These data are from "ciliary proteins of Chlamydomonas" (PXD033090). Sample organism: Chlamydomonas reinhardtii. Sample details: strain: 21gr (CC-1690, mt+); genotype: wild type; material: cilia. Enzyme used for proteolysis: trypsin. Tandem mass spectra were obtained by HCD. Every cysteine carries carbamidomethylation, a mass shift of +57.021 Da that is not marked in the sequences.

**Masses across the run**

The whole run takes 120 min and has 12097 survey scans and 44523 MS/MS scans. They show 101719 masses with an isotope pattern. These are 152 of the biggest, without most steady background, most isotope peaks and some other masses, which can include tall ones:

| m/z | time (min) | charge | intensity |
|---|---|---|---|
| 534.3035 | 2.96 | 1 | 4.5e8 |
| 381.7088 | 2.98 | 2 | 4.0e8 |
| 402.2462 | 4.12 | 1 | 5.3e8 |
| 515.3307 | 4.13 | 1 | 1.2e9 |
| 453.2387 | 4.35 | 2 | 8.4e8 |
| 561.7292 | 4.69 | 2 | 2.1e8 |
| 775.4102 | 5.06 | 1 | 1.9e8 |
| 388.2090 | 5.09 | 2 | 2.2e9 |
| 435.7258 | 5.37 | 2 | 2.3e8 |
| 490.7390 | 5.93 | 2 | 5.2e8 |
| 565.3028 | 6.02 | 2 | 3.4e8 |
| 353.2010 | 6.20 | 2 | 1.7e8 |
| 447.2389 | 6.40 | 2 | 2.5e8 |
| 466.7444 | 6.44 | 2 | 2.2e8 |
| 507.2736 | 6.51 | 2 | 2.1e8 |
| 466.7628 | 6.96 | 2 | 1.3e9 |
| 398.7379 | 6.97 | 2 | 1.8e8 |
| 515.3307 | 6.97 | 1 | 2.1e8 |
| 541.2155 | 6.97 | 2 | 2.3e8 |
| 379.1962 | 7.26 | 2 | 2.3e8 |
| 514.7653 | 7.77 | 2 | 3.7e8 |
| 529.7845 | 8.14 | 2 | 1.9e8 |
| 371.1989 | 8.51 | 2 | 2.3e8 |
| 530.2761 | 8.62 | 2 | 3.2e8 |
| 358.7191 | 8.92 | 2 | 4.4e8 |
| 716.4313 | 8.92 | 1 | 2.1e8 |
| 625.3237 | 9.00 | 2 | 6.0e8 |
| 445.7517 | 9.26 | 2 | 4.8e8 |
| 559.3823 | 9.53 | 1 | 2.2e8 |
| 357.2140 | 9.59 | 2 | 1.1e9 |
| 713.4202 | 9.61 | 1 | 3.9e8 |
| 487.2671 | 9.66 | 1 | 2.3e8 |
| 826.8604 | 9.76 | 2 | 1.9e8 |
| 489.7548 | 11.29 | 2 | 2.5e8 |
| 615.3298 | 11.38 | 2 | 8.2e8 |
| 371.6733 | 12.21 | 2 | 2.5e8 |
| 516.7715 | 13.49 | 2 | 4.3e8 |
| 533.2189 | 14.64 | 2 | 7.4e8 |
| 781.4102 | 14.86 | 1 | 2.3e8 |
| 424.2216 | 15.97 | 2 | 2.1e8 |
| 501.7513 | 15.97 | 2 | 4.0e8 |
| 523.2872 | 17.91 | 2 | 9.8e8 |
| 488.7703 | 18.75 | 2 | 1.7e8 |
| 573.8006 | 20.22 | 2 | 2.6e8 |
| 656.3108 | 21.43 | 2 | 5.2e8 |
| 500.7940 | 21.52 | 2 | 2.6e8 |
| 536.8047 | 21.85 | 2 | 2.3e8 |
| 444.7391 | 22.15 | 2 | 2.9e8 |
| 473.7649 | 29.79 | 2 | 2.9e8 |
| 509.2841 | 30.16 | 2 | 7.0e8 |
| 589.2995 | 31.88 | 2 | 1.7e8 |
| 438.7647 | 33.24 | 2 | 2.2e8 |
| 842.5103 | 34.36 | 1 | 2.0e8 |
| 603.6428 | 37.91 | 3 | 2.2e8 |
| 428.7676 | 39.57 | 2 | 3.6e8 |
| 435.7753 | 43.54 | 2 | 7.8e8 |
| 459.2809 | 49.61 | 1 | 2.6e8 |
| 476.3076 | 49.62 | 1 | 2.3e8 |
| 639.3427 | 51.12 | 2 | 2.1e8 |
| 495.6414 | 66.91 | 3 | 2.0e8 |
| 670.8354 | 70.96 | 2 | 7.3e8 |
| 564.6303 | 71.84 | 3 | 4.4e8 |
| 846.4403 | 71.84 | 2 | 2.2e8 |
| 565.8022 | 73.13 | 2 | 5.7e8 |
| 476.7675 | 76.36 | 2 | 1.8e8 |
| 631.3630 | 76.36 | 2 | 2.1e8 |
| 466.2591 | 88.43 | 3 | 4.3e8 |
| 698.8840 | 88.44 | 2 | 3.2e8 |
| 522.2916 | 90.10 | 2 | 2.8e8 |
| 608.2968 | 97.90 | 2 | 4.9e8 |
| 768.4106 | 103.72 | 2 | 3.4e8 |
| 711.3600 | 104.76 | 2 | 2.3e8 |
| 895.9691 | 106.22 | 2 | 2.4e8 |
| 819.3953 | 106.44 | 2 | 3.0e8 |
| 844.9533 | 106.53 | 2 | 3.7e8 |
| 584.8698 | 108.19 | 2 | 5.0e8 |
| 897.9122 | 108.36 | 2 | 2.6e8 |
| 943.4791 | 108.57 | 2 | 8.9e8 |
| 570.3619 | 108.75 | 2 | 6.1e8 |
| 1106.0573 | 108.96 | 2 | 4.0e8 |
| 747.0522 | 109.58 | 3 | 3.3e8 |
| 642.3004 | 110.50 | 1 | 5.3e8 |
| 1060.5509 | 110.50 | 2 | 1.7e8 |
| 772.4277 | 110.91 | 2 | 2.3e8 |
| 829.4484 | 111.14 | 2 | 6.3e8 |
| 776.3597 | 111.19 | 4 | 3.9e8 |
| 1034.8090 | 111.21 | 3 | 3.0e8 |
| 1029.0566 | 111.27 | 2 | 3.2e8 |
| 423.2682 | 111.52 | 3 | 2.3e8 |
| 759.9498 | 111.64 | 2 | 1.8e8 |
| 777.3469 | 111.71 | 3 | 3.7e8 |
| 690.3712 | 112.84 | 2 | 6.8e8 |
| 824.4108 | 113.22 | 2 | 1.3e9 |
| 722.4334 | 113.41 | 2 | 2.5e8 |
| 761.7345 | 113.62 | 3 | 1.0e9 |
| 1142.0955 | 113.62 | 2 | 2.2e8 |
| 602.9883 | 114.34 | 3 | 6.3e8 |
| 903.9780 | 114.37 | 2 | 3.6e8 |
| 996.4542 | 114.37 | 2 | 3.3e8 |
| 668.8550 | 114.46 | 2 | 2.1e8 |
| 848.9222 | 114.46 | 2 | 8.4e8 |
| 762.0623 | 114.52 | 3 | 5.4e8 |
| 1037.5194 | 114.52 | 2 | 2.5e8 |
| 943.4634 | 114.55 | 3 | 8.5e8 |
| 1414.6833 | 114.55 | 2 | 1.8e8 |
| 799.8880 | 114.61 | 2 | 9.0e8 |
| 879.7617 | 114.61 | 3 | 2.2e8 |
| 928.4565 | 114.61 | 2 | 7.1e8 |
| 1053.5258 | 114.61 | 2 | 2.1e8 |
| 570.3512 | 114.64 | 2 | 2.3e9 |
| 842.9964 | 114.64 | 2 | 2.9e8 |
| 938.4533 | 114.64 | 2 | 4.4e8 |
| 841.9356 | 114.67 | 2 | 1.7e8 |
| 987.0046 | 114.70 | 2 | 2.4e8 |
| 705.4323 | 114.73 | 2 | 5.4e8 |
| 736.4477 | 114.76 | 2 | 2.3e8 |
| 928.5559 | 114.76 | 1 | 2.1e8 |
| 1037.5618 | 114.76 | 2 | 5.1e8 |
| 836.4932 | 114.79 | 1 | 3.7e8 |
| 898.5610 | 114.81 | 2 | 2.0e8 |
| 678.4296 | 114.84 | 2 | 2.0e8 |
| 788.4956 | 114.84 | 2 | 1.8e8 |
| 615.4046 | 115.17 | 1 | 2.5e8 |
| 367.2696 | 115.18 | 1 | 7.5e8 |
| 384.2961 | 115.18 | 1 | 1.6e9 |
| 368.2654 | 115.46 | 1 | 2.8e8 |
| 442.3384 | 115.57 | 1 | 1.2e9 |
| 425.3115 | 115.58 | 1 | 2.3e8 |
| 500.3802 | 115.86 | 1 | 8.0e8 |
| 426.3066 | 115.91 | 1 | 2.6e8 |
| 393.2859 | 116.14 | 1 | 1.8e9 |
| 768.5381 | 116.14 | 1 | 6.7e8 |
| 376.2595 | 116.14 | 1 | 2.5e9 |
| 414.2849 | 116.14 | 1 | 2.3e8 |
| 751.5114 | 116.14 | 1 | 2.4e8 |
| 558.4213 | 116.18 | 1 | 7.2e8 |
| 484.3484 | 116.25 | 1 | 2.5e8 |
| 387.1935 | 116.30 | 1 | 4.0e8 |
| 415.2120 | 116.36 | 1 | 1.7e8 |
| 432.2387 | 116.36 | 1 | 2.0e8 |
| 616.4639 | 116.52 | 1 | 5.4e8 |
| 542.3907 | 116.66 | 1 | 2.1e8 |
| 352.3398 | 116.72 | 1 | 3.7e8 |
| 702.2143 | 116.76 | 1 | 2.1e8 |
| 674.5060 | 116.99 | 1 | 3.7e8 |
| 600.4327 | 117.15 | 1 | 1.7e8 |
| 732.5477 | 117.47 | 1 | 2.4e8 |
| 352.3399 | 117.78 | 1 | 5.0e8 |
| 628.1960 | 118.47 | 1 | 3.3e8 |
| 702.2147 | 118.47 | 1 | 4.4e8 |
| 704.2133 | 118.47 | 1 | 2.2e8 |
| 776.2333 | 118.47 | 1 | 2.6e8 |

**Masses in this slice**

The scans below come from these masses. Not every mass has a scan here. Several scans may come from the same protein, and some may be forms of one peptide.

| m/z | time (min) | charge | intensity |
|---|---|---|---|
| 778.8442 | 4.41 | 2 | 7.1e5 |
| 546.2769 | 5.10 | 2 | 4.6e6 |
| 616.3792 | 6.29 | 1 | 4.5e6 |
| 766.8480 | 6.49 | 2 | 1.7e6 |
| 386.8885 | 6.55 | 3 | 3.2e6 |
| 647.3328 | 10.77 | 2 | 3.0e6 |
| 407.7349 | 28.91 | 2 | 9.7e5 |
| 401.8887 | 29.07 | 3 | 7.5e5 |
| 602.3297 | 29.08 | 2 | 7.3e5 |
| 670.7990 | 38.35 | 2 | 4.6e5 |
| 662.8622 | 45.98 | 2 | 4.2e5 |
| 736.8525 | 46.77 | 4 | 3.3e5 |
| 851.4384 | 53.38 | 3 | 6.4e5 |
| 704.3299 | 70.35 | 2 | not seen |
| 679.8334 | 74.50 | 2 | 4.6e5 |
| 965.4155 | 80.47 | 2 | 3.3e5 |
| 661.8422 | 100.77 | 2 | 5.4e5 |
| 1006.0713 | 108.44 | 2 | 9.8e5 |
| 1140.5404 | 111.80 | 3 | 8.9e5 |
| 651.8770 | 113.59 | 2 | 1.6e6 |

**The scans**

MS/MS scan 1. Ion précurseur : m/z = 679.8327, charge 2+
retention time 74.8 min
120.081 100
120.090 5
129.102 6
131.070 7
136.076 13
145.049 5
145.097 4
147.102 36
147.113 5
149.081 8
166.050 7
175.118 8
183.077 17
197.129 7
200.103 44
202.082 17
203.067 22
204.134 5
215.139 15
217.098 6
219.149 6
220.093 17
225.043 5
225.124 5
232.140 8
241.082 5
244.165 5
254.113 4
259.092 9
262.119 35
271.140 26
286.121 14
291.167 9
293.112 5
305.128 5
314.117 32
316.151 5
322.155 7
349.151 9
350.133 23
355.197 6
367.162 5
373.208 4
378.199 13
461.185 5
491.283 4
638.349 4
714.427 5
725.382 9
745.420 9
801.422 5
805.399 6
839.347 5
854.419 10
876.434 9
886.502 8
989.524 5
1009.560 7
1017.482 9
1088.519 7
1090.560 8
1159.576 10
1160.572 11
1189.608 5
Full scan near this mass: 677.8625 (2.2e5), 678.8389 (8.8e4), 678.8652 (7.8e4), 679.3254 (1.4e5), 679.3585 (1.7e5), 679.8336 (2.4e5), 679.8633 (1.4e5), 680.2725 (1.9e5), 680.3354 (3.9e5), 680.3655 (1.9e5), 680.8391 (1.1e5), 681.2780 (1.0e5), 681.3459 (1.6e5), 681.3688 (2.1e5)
Fragment annotation:
ion	m/z
y1	147.113
y2	204.134
y3	291.167
y4	378.199
y5	491.283
y6	638.349
y7	725.382
y8	854.419
y9	1017.482
y10	1088.519
y11	1159.576
b2	200.103
b3	271.140
y1-H2O	129.102
b2-NH3	183.077
b3-NH3	254.113
immonium F	120.081
immonium Y	136.076
y11 M+1	1160.572
Candidates:
  AQAAYESFLSSGK (prob. 99%)
Source protein: MYND-type domain-containing protein (CHLRE_02g087000v5, A0A2K3E0Z5)

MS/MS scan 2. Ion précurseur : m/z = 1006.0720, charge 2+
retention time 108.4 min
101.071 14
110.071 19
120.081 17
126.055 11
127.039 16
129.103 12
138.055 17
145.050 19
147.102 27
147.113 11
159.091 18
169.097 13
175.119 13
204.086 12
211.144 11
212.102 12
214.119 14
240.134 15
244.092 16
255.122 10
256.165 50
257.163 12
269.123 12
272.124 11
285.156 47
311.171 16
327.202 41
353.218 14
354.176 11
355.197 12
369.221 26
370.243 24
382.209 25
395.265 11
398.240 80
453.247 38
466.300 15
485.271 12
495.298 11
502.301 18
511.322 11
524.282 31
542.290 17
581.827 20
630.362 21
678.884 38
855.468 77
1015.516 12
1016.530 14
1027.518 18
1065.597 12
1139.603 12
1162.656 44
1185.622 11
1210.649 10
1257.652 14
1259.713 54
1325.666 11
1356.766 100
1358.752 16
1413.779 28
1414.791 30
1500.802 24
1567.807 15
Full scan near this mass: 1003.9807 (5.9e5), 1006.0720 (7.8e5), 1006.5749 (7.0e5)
Fragment annotation:
ion	m/z
y1	147.113
y4	502.301
y5	630.362
y7	855.468
y9	1065.597
y10	1162.656
y10²⁺	581.827
y11	1259.713
y12	1356.766
y12²⁺	678.884
y13	1413.779
y14	1500.802
b3	256.165
b4	327.202
b5	398.240
b6	511.322
y1-H2O	129.103
y2-H2O	257.163
y4-NH3	485.271
a5	370.243
PL internal	211.144
PQQ internal	354.176
LSGP internal	355.197
immonium Q	101.071
y13 M+1	1414.791
Candidates:
  AAIAALSGPPPPLPQQQVQK (prob. 99%)
Source protein: MYND-type domain-containing protein (CHLRE_02g087000v5, A0A2K3E0Z5)

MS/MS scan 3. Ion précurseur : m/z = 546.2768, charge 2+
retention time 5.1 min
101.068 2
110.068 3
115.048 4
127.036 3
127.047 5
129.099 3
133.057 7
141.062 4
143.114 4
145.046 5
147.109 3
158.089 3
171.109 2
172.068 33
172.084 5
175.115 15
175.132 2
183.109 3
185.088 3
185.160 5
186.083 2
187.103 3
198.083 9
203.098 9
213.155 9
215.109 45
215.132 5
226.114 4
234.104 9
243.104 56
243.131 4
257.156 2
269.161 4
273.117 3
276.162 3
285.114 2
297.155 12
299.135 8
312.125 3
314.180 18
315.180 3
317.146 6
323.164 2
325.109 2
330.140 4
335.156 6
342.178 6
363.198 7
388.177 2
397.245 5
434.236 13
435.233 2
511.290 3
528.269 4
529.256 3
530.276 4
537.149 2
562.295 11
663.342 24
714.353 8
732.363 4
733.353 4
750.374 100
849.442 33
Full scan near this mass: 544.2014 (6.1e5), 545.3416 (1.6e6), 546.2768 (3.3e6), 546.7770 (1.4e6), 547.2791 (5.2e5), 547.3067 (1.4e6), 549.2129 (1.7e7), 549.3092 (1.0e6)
Fragment annotation:
ion	m/z
y3	363.198
y4	434.236
y5	562.295
y6	663.342
y7	750.374
y8	849.442
b5	342.178
y7-H2O	732.363
y7-NH3	733.353
a5	314.180
STQ-H2O internal	299.135
STQ internal	317.146
Candidates:
  GGGAVSTQASTR (prob. 99%)
Source protein: MYND-type domain-containing protein (CHLRE_02g087000v5, A0A2K3E0Z5)

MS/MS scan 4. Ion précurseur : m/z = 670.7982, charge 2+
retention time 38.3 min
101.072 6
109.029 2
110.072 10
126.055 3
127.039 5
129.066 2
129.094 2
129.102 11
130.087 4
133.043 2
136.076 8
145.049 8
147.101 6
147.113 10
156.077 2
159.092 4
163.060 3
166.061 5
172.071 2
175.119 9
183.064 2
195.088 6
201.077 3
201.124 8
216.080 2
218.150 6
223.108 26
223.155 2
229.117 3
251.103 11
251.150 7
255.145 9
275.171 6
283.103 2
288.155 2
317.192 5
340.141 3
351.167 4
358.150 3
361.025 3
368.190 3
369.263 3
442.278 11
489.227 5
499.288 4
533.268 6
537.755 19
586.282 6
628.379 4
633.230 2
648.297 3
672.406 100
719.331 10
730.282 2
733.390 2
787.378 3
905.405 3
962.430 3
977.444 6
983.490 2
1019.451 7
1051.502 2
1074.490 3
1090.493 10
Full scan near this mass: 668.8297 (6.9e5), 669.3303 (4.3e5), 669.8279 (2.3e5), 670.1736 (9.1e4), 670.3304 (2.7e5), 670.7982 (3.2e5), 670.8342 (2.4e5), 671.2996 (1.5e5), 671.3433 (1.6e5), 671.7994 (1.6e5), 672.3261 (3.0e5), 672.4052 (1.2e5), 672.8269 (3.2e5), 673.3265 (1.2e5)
Fragment annotation:
ion	m/z
y1	175.119
y3	317.192
y5	533.268
y6	648.297
y7	719.331
y8	905.405
y9	962.430
y10	1019.451
y11	1090.493
b2	251.103
y7-H2O²⁺	351.167
a2	223.108
immonium Y	136.076
immonium W	159.092
Candidates:
  SYAGGWADTDAAR (prob. 99%)
Source protein: MYND-type domain-containing protein (CHLRE_02g087000v5, A0A2K3E0Z5)

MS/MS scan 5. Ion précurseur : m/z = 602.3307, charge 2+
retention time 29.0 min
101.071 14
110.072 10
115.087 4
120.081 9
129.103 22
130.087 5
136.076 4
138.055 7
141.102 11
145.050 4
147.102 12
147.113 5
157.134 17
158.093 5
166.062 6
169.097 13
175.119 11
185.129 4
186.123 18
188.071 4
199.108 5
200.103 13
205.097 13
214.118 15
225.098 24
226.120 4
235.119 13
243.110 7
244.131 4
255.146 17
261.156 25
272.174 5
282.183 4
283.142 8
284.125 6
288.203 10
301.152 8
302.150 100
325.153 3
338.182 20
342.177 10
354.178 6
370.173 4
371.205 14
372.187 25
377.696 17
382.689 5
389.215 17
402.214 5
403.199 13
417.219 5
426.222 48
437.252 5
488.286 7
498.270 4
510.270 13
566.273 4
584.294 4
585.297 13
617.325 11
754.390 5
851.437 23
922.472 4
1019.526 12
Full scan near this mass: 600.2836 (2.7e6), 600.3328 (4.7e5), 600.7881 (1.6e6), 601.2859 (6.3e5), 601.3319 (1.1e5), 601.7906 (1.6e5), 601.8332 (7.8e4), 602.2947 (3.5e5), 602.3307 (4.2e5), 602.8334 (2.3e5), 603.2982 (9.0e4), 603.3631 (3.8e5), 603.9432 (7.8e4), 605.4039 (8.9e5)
Fragment annotation:
ion	m/z
y1	175.119
y2	288.203
y4	488.286
y5	617.325
y6	754.390
y6²⁺	377.696
y7	851.437
y7²⁺	426.222
y8	922.472
y9	1019.526
y9²⁺	510.270
b2	185.129
b3	282.183
y1-NH3	158.093
y7-H2O²⁺	417.219
a2	157.134
immonium H	110.072
Candidates:
  ALPAPHEAELR (prob. 99%)
Source protein: MYND-type domain-containing protein (CHLRE_02g087000v5, A0A2K3E0Z5)

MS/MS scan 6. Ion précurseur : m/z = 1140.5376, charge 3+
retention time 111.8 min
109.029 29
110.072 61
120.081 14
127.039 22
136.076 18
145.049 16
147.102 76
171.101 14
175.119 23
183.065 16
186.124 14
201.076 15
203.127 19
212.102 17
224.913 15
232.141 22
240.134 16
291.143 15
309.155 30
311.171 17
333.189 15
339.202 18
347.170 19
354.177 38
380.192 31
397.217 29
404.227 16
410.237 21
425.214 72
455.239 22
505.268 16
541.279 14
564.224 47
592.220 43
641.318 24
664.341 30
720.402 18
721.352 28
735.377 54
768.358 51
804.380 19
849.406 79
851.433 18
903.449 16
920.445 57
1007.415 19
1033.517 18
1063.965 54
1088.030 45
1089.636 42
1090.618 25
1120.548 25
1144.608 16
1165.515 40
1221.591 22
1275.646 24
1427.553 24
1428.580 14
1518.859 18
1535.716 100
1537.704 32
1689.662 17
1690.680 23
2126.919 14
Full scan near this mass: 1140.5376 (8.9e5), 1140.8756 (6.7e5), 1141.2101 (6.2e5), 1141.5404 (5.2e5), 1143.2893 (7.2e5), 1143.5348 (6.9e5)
Fragment annotation:
ion	m/z
y1	175.119
y2	232.141
y3	333.189
y4	404.227
y5	505.268
y7	721.352
y9	849.406
y10	920.445
y11	1033.517
y12	1120.548
y13	1221.591
y16	1535.716
y16²⁺	768.358
y22	2126.919
y22²⁺	1063.965
b5	354.177
b6	425.214
b9	664.341
b10	735.377
b14	1144.608
a6	397.217
GGP internal	212.102
PAA internal	240.134
AAPA internal	311.171
PLQ internal	339.202
APLQ internal	410.237
PGGCGY internal	592.220
immonium Y	136.076
Candidates:
  AGGPAAPAAAPLQAM(ox)PGGCGYPGCTSLAGASETATGR at M+2 (prob. 90%)
Source protein: MYND-type domain-containing protein (CHLRE_02g087000v5, A0A2K3E0Z5)

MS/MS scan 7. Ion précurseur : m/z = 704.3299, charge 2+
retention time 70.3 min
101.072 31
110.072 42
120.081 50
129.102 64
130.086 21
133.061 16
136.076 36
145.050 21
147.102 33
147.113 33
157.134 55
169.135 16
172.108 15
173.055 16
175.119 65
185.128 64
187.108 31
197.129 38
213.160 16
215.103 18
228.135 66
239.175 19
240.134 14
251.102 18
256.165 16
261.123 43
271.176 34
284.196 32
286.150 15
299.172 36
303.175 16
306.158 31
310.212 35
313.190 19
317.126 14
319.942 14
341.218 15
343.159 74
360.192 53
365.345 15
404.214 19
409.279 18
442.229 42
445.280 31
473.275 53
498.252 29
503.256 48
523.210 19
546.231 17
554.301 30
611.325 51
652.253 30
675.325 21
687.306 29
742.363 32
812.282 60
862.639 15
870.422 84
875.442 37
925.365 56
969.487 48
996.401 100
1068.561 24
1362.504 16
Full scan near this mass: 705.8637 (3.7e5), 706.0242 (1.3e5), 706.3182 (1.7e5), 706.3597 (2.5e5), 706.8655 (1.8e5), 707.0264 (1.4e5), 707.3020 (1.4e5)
Fragment annotation:
ion	m/z
y1	175.119
y2	306.158
y4	523.210
y5	652.253
y6	812.282
y7	925.365
y8	996.401
b2	185.128
b3	256.165
b4	313.190
a2	157.134
AGV internal	228.135
VAL internal	284.196
AAGV internal	299.172
GVAL internal	341.218
Candidates:
  LAAGVALCEGCMR (prob. 99%)
Source protein: MYND-type domain-containing protein (CHLRE_02g087000v5, A0A2K3E0Z5)

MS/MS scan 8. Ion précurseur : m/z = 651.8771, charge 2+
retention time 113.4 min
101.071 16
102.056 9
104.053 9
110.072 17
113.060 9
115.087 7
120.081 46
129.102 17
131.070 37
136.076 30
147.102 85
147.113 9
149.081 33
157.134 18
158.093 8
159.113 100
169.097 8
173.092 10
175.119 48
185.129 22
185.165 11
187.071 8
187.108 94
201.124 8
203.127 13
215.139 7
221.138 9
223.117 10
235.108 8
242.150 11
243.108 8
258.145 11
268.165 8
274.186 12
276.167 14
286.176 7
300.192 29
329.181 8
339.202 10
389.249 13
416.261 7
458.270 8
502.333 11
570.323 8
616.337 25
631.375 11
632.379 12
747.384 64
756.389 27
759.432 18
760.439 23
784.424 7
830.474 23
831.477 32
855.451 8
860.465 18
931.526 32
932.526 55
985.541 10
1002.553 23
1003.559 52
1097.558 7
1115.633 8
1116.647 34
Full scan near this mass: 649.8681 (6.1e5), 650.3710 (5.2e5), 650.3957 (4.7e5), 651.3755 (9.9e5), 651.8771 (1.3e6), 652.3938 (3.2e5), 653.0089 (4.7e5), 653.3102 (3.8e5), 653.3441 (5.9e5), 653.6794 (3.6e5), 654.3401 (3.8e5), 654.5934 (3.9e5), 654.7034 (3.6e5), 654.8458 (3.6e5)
Fragment annotation:
ion	m/z
y1	175.119
y2	276.167
y3	389.249
y4	502.333
y5	631.375
y6	759.432
y7	830.474
y8	931.526
y9	1002.553
y10	1115.633
b2	187.108
b3	300.192
y1-NH3	158.093
y9-NH3	985.541
b2-H2O	169.097
a2	159.113
LAT-H2O internal	268.165
LAT internal	286.176
immonium Q	101.071
immonium E	102.056
y5 M+1	632.379
y6 M+1	760.439
y7 M+1	831.477
y8 M+1	932.526
y9 M+1	1003.559
Candidates:
  SVLATAQELLTR at M+1 (prob. 99%)
Source protein: MYND-type domain-containing protein (CHLRE_02g087000v5, A0A2K3E0Z5)

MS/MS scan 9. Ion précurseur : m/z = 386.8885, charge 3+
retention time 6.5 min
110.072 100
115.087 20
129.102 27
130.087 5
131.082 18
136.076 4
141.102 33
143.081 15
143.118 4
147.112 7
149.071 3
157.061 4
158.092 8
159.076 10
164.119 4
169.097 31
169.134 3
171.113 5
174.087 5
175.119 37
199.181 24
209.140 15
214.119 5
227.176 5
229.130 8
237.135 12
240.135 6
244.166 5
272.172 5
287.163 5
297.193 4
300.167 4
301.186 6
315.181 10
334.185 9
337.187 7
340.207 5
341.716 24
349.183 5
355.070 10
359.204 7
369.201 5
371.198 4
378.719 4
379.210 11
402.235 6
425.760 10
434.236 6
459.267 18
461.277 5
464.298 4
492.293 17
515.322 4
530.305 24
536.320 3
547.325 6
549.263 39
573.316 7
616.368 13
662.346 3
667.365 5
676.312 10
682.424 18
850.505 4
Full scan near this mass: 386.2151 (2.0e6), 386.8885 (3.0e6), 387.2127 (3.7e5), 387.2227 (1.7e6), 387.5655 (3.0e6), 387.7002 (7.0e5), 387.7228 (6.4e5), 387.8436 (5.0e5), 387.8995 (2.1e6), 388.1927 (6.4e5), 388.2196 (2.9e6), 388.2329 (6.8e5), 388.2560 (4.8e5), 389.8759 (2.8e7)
Fragment annotation:
ion	m/z
y1	175.119
y5	459.267
y6	530.305
y7	667.365
y7²⁺	334.185
b2	237.135
b4	379.210
b5	492.293
b6²⁺	315.181
y1-NH3	158.092
y2-NH3	229.130
y3-NH3	300.167
a2	209.140
a5	464.298
AAA internal	214.119
immonium H	110.072
Candidates:
  HVAALHAAAAAR (prob. 99%)
Source protein: MYND-type domain-containing protein (CHLRE_02g087000v5, A0A2K3E0Z5)

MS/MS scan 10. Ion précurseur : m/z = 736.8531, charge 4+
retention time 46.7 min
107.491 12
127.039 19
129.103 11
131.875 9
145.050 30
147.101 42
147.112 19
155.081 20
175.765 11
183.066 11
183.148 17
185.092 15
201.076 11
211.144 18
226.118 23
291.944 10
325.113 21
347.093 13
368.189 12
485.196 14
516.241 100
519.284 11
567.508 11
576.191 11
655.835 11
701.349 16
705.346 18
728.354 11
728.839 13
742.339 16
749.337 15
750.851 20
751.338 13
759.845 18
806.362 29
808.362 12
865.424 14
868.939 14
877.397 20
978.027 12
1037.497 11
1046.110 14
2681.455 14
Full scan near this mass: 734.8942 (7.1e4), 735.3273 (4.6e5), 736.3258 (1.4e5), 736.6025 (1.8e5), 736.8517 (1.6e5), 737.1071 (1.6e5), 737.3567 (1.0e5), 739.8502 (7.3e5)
Fragment annotation:
ion	m/z
y1	147.112
y9	749.337
y10	806.362
y11	877.397
y13²⁺	516.241
b17²⁺	759.845
b18²⁺	808.362
y1-H2O	129.103
b6-H2O	485.196
b17-H2O²⁺	750.851
PGA internal	226.118
Candidates:
  EGTGSAPSSAHGLHSAAPLPSPGAGGGGGDGTTK at M+1 (prob. 60%)
  anything else (prob. 40%)
Source protein: MYND-type domain-containing protein (CHLRE_02g087000v5, A0A2K3E0Z5), if the peptide is right

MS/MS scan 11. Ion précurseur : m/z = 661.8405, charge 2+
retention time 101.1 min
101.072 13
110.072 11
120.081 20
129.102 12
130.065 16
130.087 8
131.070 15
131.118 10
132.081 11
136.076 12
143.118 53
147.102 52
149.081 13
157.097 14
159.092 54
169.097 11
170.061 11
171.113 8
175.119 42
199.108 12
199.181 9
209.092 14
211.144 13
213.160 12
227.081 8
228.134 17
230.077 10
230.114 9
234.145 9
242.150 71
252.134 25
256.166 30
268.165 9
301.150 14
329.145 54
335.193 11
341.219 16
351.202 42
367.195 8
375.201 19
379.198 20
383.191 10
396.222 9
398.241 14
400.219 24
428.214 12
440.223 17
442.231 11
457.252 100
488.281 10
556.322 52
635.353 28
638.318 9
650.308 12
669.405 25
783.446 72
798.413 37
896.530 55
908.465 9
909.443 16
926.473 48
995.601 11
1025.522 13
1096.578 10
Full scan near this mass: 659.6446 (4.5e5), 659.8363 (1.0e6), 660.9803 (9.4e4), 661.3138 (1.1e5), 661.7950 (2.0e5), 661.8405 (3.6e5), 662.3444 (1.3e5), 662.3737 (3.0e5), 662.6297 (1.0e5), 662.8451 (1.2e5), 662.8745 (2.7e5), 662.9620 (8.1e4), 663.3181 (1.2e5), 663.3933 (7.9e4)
Fragment annotation:
ion	m/z
y1	175.119
y3	375.201
y4	488.281
y5	635.353
y6	798.413
y7	926.473
y9	1096.578
y7-H2O	908.465
y7-NH3	909.443
b2-H2O	209.092
b4-H2O	379.198
a2	199.108
PAV internal	268.165
PAVQ internal	396.222
immonium Q	101.072
immonium F	120.081
immonium Y	136.076
Candidates:
  EPAVQYFIAER (prob. 99%)
Source protein: MYND-type domain-containing protein (CHLRE_02g087000v5, A0A2K3E0Z5)

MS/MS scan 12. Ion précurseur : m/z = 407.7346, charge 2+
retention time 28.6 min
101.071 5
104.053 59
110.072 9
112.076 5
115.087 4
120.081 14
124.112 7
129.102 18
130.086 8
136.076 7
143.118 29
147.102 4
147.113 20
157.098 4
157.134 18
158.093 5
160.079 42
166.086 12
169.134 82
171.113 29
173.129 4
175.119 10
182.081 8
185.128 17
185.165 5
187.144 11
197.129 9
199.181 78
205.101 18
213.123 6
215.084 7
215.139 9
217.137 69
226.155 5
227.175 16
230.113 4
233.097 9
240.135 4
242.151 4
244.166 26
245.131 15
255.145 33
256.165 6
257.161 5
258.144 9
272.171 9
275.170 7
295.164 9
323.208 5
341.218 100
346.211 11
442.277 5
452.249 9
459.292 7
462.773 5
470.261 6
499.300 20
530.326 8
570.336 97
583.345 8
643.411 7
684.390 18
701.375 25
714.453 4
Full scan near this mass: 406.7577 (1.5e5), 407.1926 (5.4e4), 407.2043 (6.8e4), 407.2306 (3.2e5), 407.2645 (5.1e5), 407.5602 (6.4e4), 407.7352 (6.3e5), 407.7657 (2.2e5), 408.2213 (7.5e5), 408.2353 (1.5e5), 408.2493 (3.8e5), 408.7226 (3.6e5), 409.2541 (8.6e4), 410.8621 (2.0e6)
Fragment annotation:
ion	m/z
y1	175.119
y2	272.171
y4	442.277
y5	499.300
y6	570.336
y7	701.375
b2	245.131
y1-NH3	158.093
y2-NH3	255.145
a2	217.137
immonium M	104.053
Candidates:
  IMAGGLPR (prob. 99%)
Source protein: MYND-type domain-containing protein (CHLRE_02g087000v5, A0A2K3E0Z5)
Likely also present: VALAIAQK, 2+, precursor 407.26. Ions: y1 147.113, b2 171.113, y2 275.170, y3 346.211, y4 459.292, y5 530.326, y6 643.411, y7 714.453

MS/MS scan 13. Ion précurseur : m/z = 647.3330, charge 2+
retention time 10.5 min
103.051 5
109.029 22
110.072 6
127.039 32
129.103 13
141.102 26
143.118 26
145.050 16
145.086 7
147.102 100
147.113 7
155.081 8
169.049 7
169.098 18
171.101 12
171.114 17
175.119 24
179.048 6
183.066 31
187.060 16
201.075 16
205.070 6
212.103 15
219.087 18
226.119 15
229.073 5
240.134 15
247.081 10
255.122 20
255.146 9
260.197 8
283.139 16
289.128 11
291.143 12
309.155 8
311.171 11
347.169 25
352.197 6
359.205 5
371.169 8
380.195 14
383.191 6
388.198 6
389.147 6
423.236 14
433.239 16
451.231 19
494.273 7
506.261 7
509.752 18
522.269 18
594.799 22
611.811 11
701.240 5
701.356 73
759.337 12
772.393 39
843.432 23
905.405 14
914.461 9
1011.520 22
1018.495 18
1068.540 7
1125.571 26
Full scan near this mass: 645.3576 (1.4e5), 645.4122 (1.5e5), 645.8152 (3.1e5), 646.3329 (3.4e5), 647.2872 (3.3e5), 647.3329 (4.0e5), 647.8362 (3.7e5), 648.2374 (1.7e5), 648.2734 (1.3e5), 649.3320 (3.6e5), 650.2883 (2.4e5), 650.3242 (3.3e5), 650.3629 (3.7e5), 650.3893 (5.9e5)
Fragment annotation:
ion	m/z
y1	175.119
y3	359.205
y7	701.356
y8	772.393
y9	843.432
y10	914.461
y11	1011.520
y11²⁺	506.261
y12	1068.540
y13	1125.571
y14²⁺	611.811
b2	169.098
b3	226.119
b4	283.139
b5	380.195
b6	451.231
b7	522.269
a2	141.102
a4	255.146
a5	352.197
a6	423.236
a7	494.273
PGG internal	212.103
PAA internal	240.134
PGGP internal	309.155
PAAA internal	311.171
Candidates:
  APGGPAAAPSASPSR (prob. 99%)
Source protein: MYND-type domain-containing protein (CHLRE_02g087000v5, A0A2K3E0Z5)

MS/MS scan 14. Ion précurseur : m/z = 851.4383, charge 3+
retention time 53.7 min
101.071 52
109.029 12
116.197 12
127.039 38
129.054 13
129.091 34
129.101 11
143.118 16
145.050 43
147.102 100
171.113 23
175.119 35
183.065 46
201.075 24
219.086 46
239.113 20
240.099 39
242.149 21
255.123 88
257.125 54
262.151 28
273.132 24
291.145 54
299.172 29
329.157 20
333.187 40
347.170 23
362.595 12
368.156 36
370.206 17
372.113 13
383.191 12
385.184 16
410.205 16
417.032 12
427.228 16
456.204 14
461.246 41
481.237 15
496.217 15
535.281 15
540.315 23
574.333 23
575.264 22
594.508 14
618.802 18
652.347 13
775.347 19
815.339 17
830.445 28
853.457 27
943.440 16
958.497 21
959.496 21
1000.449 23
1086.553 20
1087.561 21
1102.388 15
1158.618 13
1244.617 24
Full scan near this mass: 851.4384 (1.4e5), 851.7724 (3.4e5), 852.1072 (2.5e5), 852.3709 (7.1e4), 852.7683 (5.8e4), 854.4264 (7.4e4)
Fragment annotation:
ion	m/z
y1	175.119
y2	262.151
y3	333.187
y4	461.246
y5	574.333
y7	830.445
y8	958.497
y9	1086.553
y11	1244.617
b2	171.113
b3	299.172
b4	427.228
b5	540.315
y9-NH3²⁺	535.281
b4-NH3	410.205
a2	143.118
LQQ internal	370.206
QQQ internal	385.184
immonium Q	101.071
y8 M+1	959.496
y9 M+1	1087.561
Candidates:
  GLQQLQQQQQQSAQQQQLQASR (prob. 99%)
Source protein: MYND-type domain-containing protein (CHLRE_02g087000v5, A0A2K3E0Z5)

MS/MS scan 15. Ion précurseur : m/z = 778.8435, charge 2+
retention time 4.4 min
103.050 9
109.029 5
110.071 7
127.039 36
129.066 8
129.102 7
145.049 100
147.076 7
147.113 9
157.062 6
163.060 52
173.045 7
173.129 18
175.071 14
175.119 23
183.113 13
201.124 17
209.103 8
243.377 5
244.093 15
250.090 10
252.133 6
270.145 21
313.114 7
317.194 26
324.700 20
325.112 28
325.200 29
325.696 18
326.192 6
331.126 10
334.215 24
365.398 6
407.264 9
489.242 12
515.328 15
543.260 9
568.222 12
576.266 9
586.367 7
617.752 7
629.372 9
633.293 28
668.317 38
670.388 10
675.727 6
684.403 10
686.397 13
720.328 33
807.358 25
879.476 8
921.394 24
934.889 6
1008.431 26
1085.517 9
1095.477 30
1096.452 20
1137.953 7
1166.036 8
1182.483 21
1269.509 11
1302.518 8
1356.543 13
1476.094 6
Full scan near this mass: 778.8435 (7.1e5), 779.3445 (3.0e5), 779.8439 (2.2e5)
Fragment annotation:
ion	m/z
y1	175.119
y3	317.194
y5	489.242
y6	576.266
y7	633.293
y8	720.328
y9	807.358
y10	921.394
y11	1008.431
y12	1095.477
y13	1182.483
y14	1269.509
y15	1356.543
b2	201.124
b2-H2O	183.113
b3-H2O	270.145
a2	173.129
GDA internal	244.093
SGDA internal	331.126
Candidates:
  LSSSSSSNSSGSGDAAR (prob. 99%)
Source protein: MYND-type domain-containing protein (CHLRE_02g087000v5, A0A2K3E0Z5)

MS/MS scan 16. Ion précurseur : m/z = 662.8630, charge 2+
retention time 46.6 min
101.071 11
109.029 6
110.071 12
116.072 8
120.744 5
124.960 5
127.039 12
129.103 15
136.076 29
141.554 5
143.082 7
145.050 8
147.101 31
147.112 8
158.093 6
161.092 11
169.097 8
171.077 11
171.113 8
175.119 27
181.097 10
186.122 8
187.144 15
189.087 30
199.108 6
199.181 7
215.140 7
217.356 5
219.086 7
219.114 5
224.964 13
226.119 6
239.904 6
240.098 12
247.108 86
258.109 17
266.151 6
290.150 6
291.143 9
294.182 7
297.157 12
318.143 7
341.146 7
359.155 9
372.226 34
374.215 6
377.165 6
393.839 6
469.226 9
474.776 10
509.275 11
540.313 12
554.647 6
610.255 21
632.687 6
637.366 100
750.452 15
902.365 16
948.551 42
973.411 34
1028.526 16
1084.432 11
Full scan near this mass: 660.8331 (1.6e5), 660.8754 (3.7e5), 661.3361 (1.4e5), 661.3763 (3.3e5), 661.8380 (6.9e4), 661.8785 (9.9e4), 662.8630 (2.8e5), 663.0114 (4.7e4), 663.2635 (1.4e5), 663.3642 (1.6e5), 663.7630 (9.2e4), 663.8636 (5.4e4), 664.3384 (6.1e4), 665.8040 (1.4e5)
Fragment annotation:
ion	m/z
y1	147.112
y4	372.226
y6	540.313
y7	637.366
y8	750.452
y10	948.551
y10²⁺	474.776
b2	189.087
b4	377.165
y1-H2O	129.103
b2-H2O	171.077
b3-H2O	258.109
b4-H2O	359.155
a2	161.092
APG internal	226.119
PPA internal	266.151
APGA internal	297.157
Candidates:
  TSSTPTLPPAPGAK (prob. 99%)
Source protein: MYND-type domain-containing protein (CHLRE_02g087000v5, A0A2K3E0Z5)

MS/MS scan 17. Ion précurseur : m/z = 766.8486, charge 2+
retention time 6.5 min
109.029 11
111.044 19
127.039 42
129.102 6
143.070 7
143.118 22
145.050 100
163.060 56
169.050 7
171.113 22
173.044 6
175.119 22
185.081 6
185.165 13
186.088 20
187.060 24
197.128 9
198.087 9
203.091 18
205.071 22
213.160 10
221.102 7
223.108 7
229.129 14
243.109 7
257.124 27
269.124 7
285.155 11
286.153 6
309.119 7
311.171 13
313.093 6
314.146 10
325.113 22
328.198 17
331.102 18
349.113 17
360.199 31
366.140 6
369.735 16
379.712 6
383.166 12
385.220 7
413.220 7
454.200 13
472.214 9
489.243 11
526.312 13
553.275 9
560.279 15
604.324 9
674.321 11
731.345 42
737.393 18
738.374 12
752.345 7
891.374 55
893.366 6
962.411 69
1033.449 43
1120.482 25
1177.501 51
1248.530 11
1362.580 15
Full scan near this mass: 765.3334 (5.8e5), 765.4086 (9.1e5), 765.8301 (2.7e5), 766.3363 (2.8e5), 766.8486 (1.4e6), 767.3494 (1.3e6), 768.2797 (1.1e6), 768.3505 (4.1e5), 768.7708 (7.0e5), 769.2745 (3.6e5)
Fragment annotation:
ion	m/z
y1	175.119
y4	360.199
y5	489.243
y6	560.279
y7	674.321
y8	731.345
y9	891.374
y10	962.411
y11	1033.449
y12	1120.482
y13	1177.501
y14	1248.530
y16	1362.580
b2	171.113
b4	285.155
y2-NH3	229.129
y3-NH3	286.153
y5-NH3	472.214
b8-H2O	553.275
a2	143.118
NA internal	186.088
GNA internal	243.109
AGGA internal	257.124
Candidates:
  VAGGAGSAACGNAEGGAR (prob. 99%)
Source protein: MYND-type domain-containing protein (CHLRE_02g087000v5, A0A2K3E0Z5)

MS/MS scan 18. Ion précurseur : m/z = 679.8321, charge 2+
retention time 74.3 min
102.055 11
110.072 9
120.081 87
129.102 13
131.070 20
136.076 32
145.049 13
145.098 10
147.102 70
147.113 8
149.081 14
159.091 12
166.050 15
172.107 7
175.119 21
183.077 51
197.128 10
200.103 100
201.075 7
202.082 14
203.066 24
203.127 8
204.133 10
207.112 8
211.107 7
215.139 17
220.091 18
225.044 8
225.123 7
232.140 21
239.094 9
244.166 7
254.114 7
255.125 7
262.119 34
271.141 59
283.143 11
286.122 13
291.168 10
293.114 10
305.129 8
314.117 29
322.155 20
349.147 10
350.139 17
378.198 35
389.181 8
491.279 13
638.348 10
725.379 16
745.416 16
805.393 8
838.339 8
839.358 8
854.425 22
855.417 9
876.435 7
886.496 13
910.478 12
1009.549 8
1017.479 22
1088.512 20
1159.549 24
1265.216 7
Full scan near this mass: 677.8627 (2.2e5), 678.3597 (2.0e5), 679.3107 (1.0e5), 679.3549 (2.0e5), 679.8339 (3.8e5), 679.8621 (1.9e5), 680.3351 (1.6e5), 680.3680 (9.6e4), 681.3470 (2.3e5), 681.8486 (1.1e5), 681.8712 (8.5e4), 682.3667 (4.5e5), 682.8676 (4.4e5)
Same precursor as scan 1. Shared peaks include scan 1's y3, y4, y5, y6, y7, y8, y9 and y10.
Fragment annotation:
ion	m/z
y1	147.113
y2	204.133
y3	291.168
y4	378.198
y5	491.279
y6	638.348
y7	725.379
y8	854.425
y9	1017.479
y10	1088.512
y11	1159.549
b2	200.103
b3	271.141
y1-H2O	129.102
b2-NH3	183.077
b3-NH3	254.114
a2	172.107
YE internal	293.114
immonium E	102.055
immonium F	120.081
immonium Y	136.076
Candidates:
  AQAAYESFLSSGK (prob. 99%)
Source protein: MYND-type domain-containing protein (CHLRE_02g087000v5, A0A2K3E0Z5)

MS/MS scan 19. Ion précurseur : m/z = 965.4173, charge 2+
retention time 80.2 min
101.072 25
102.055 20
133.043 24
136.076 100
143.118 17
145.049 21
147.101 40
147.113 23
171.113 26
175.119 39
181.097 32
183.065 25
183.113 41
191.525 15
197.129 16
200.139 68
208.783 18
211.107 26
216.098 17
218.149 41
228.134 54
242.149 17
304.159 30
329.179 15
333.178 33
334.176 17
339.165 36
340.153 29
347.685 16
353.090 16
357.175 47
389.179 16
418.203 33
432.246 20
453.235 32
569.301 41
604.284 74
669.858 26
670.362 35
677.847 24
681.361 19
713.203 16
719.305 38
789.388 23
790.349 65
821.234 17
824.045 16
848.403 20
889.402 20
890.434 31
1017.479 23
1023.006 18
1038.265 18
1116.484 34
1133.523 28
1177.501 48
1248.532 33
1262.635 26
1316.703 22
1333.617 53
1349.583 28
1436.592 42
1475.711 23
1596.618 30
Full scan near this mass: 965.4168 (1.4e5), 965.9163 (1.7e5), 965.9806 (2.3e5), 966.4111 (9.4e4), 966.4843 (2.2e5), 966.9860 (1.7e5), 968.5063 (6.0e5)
Fragment annotation:
ion	m/z
y1	175.119
y2	304.159
y3	418.203
y4	604.284
y5	719.305
y6	790.349
y7	889.402
y8	1017.479
y9	1177.501
y10	1248.532
y11	1349.583
b2	171.113
b3	334.176
a2	143.118
immonium Q	101.072
immonium E	102.055
immonium C(cam)	133.043
immonium Y	136.076
Candidates:
  VAYCSTACQVADWNER (prob. 99%)
Source protein: MYND-type domain-containing protein (CHLRE_02g087000v5, A0A2K3E0Z5)
Likely also present: QVELQSLQDTGYHVDAK, 2+, precursor 965.98. Ions: y1 147.113, y2 218.149, b2 228.134, y3 333.178, b3 357.175, y4 432.246, y5 569.301, y7 789.388, y8 890.434, y10 1133.523

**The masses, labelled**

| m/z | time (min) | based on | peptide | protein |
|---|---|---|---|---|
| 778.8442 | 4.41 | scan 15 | LSSSSSSNSSGSGDAAR | MYND-type domain-containing protein (A0A2K3E0Z5) |
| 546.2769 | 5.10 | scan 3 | GGGAVSTQASTR | MYND-type domain-containing protein (A0A2K3E0Z5) |
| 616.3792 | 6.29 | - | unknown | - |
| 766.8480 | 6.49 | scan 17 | VAGGAGSAACGNAEGGAR | MYND-type domain-containing protein (A0A2K3E0Z5) |
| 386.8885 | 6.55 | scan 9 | HVAALHAAAAAR | MYND-type domain-containing protein (A0A2K3E0Z5) |
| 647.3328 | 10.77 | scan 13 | APGGPAAAPSASPSR | MYND-type domain-containing protein (A0A2K3E0Z5) |
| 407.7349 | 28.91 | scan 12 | IMAGGLPR | MYND-type domain-containing protein (A0A2K3E0Z5) |
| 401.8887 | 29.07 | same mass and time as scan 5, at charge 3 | ALPAPHEAELR | MYND-type domain-containing protein (A0A2K3E0Z5) |
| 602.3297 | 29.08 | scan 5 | ALPAPHEAELR | MYND-type domain-containing protein (A0A2K3E0Z5) |
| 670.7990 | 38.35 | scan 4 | SYAGGWADTDAAR | MYND-type domain-containing protein (A0A2K3E0Z5) |
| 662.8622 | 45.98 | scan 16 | TSSTPTLPPAPGAK | MYND-type domain-containing protein (A0A2K3E0Z5) |
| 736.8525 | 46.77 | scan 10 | EGTGSAPSSAHGLHSAAPLPSPGAGGGGGDGTTK at M+1 (uncertain) | MYND-type domain-containing protein (A0A2K3E0Z5), if the peptide is right |
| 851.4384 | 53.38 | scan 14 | GLQQLQQQQQQSAQQQQLQASR | MYND-type domain-containing protein (A0A2K3E0Z5) |
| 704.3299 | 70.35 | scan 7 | LAAGVALCEGCMR | MYND-type domain-containing protein (A0A2K3E0Z5) |
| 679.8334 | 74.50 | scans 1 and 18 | AQAAYESFLSSGK | MYND-type domain-containing protein (A0A2K3E0Z5) |
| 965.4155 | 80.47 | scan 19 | VAYCSTACQVADWNER | MYND-type domain-containing protein (A0A2K3E0Z5) |
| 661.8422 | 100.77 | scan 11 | EPAVQYFIAER | MYND-type domain-containing protein (A0A2K3E0Z5) |
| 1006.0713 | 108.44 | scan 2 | AAIAALSGPPPPLPQQQVQK | MYND-type domain-containing protein (A0A2K3E0Z5) |
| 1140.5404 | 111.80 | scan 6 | AGGPAAPAAAPLQAM(ox)PGGCGYPGCTSLAGASETATGR at M+2 | MYND-type domain-containing protein (A0A2K3E0Z5) |
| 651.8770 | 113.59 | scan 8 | SVLATAQELLTR at M+1 | MYND-type domain-containing protein (A0A2K3E0Z5) |

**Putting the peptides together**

- Scans 1, 2, 3, 4, 5, 6, 7, 8, 9, 11, 12, 13, 14, 15, 16, 17, 18 and 19: 17 peptides of MYND-type domain-containing protein (CHLRE_02g087000v5, A0A2K3E0Z5). These scans cover residues 113-127, 141-153, 157-169, 343-356, 583-604, 751-761, 1001-1017, 1156-1167, 1255-1266, 1282-1294, 1829-1877, 1996-2007, 2088-2132 and 2141-2156 of its 2242 residues. Scan 10 may belong here too.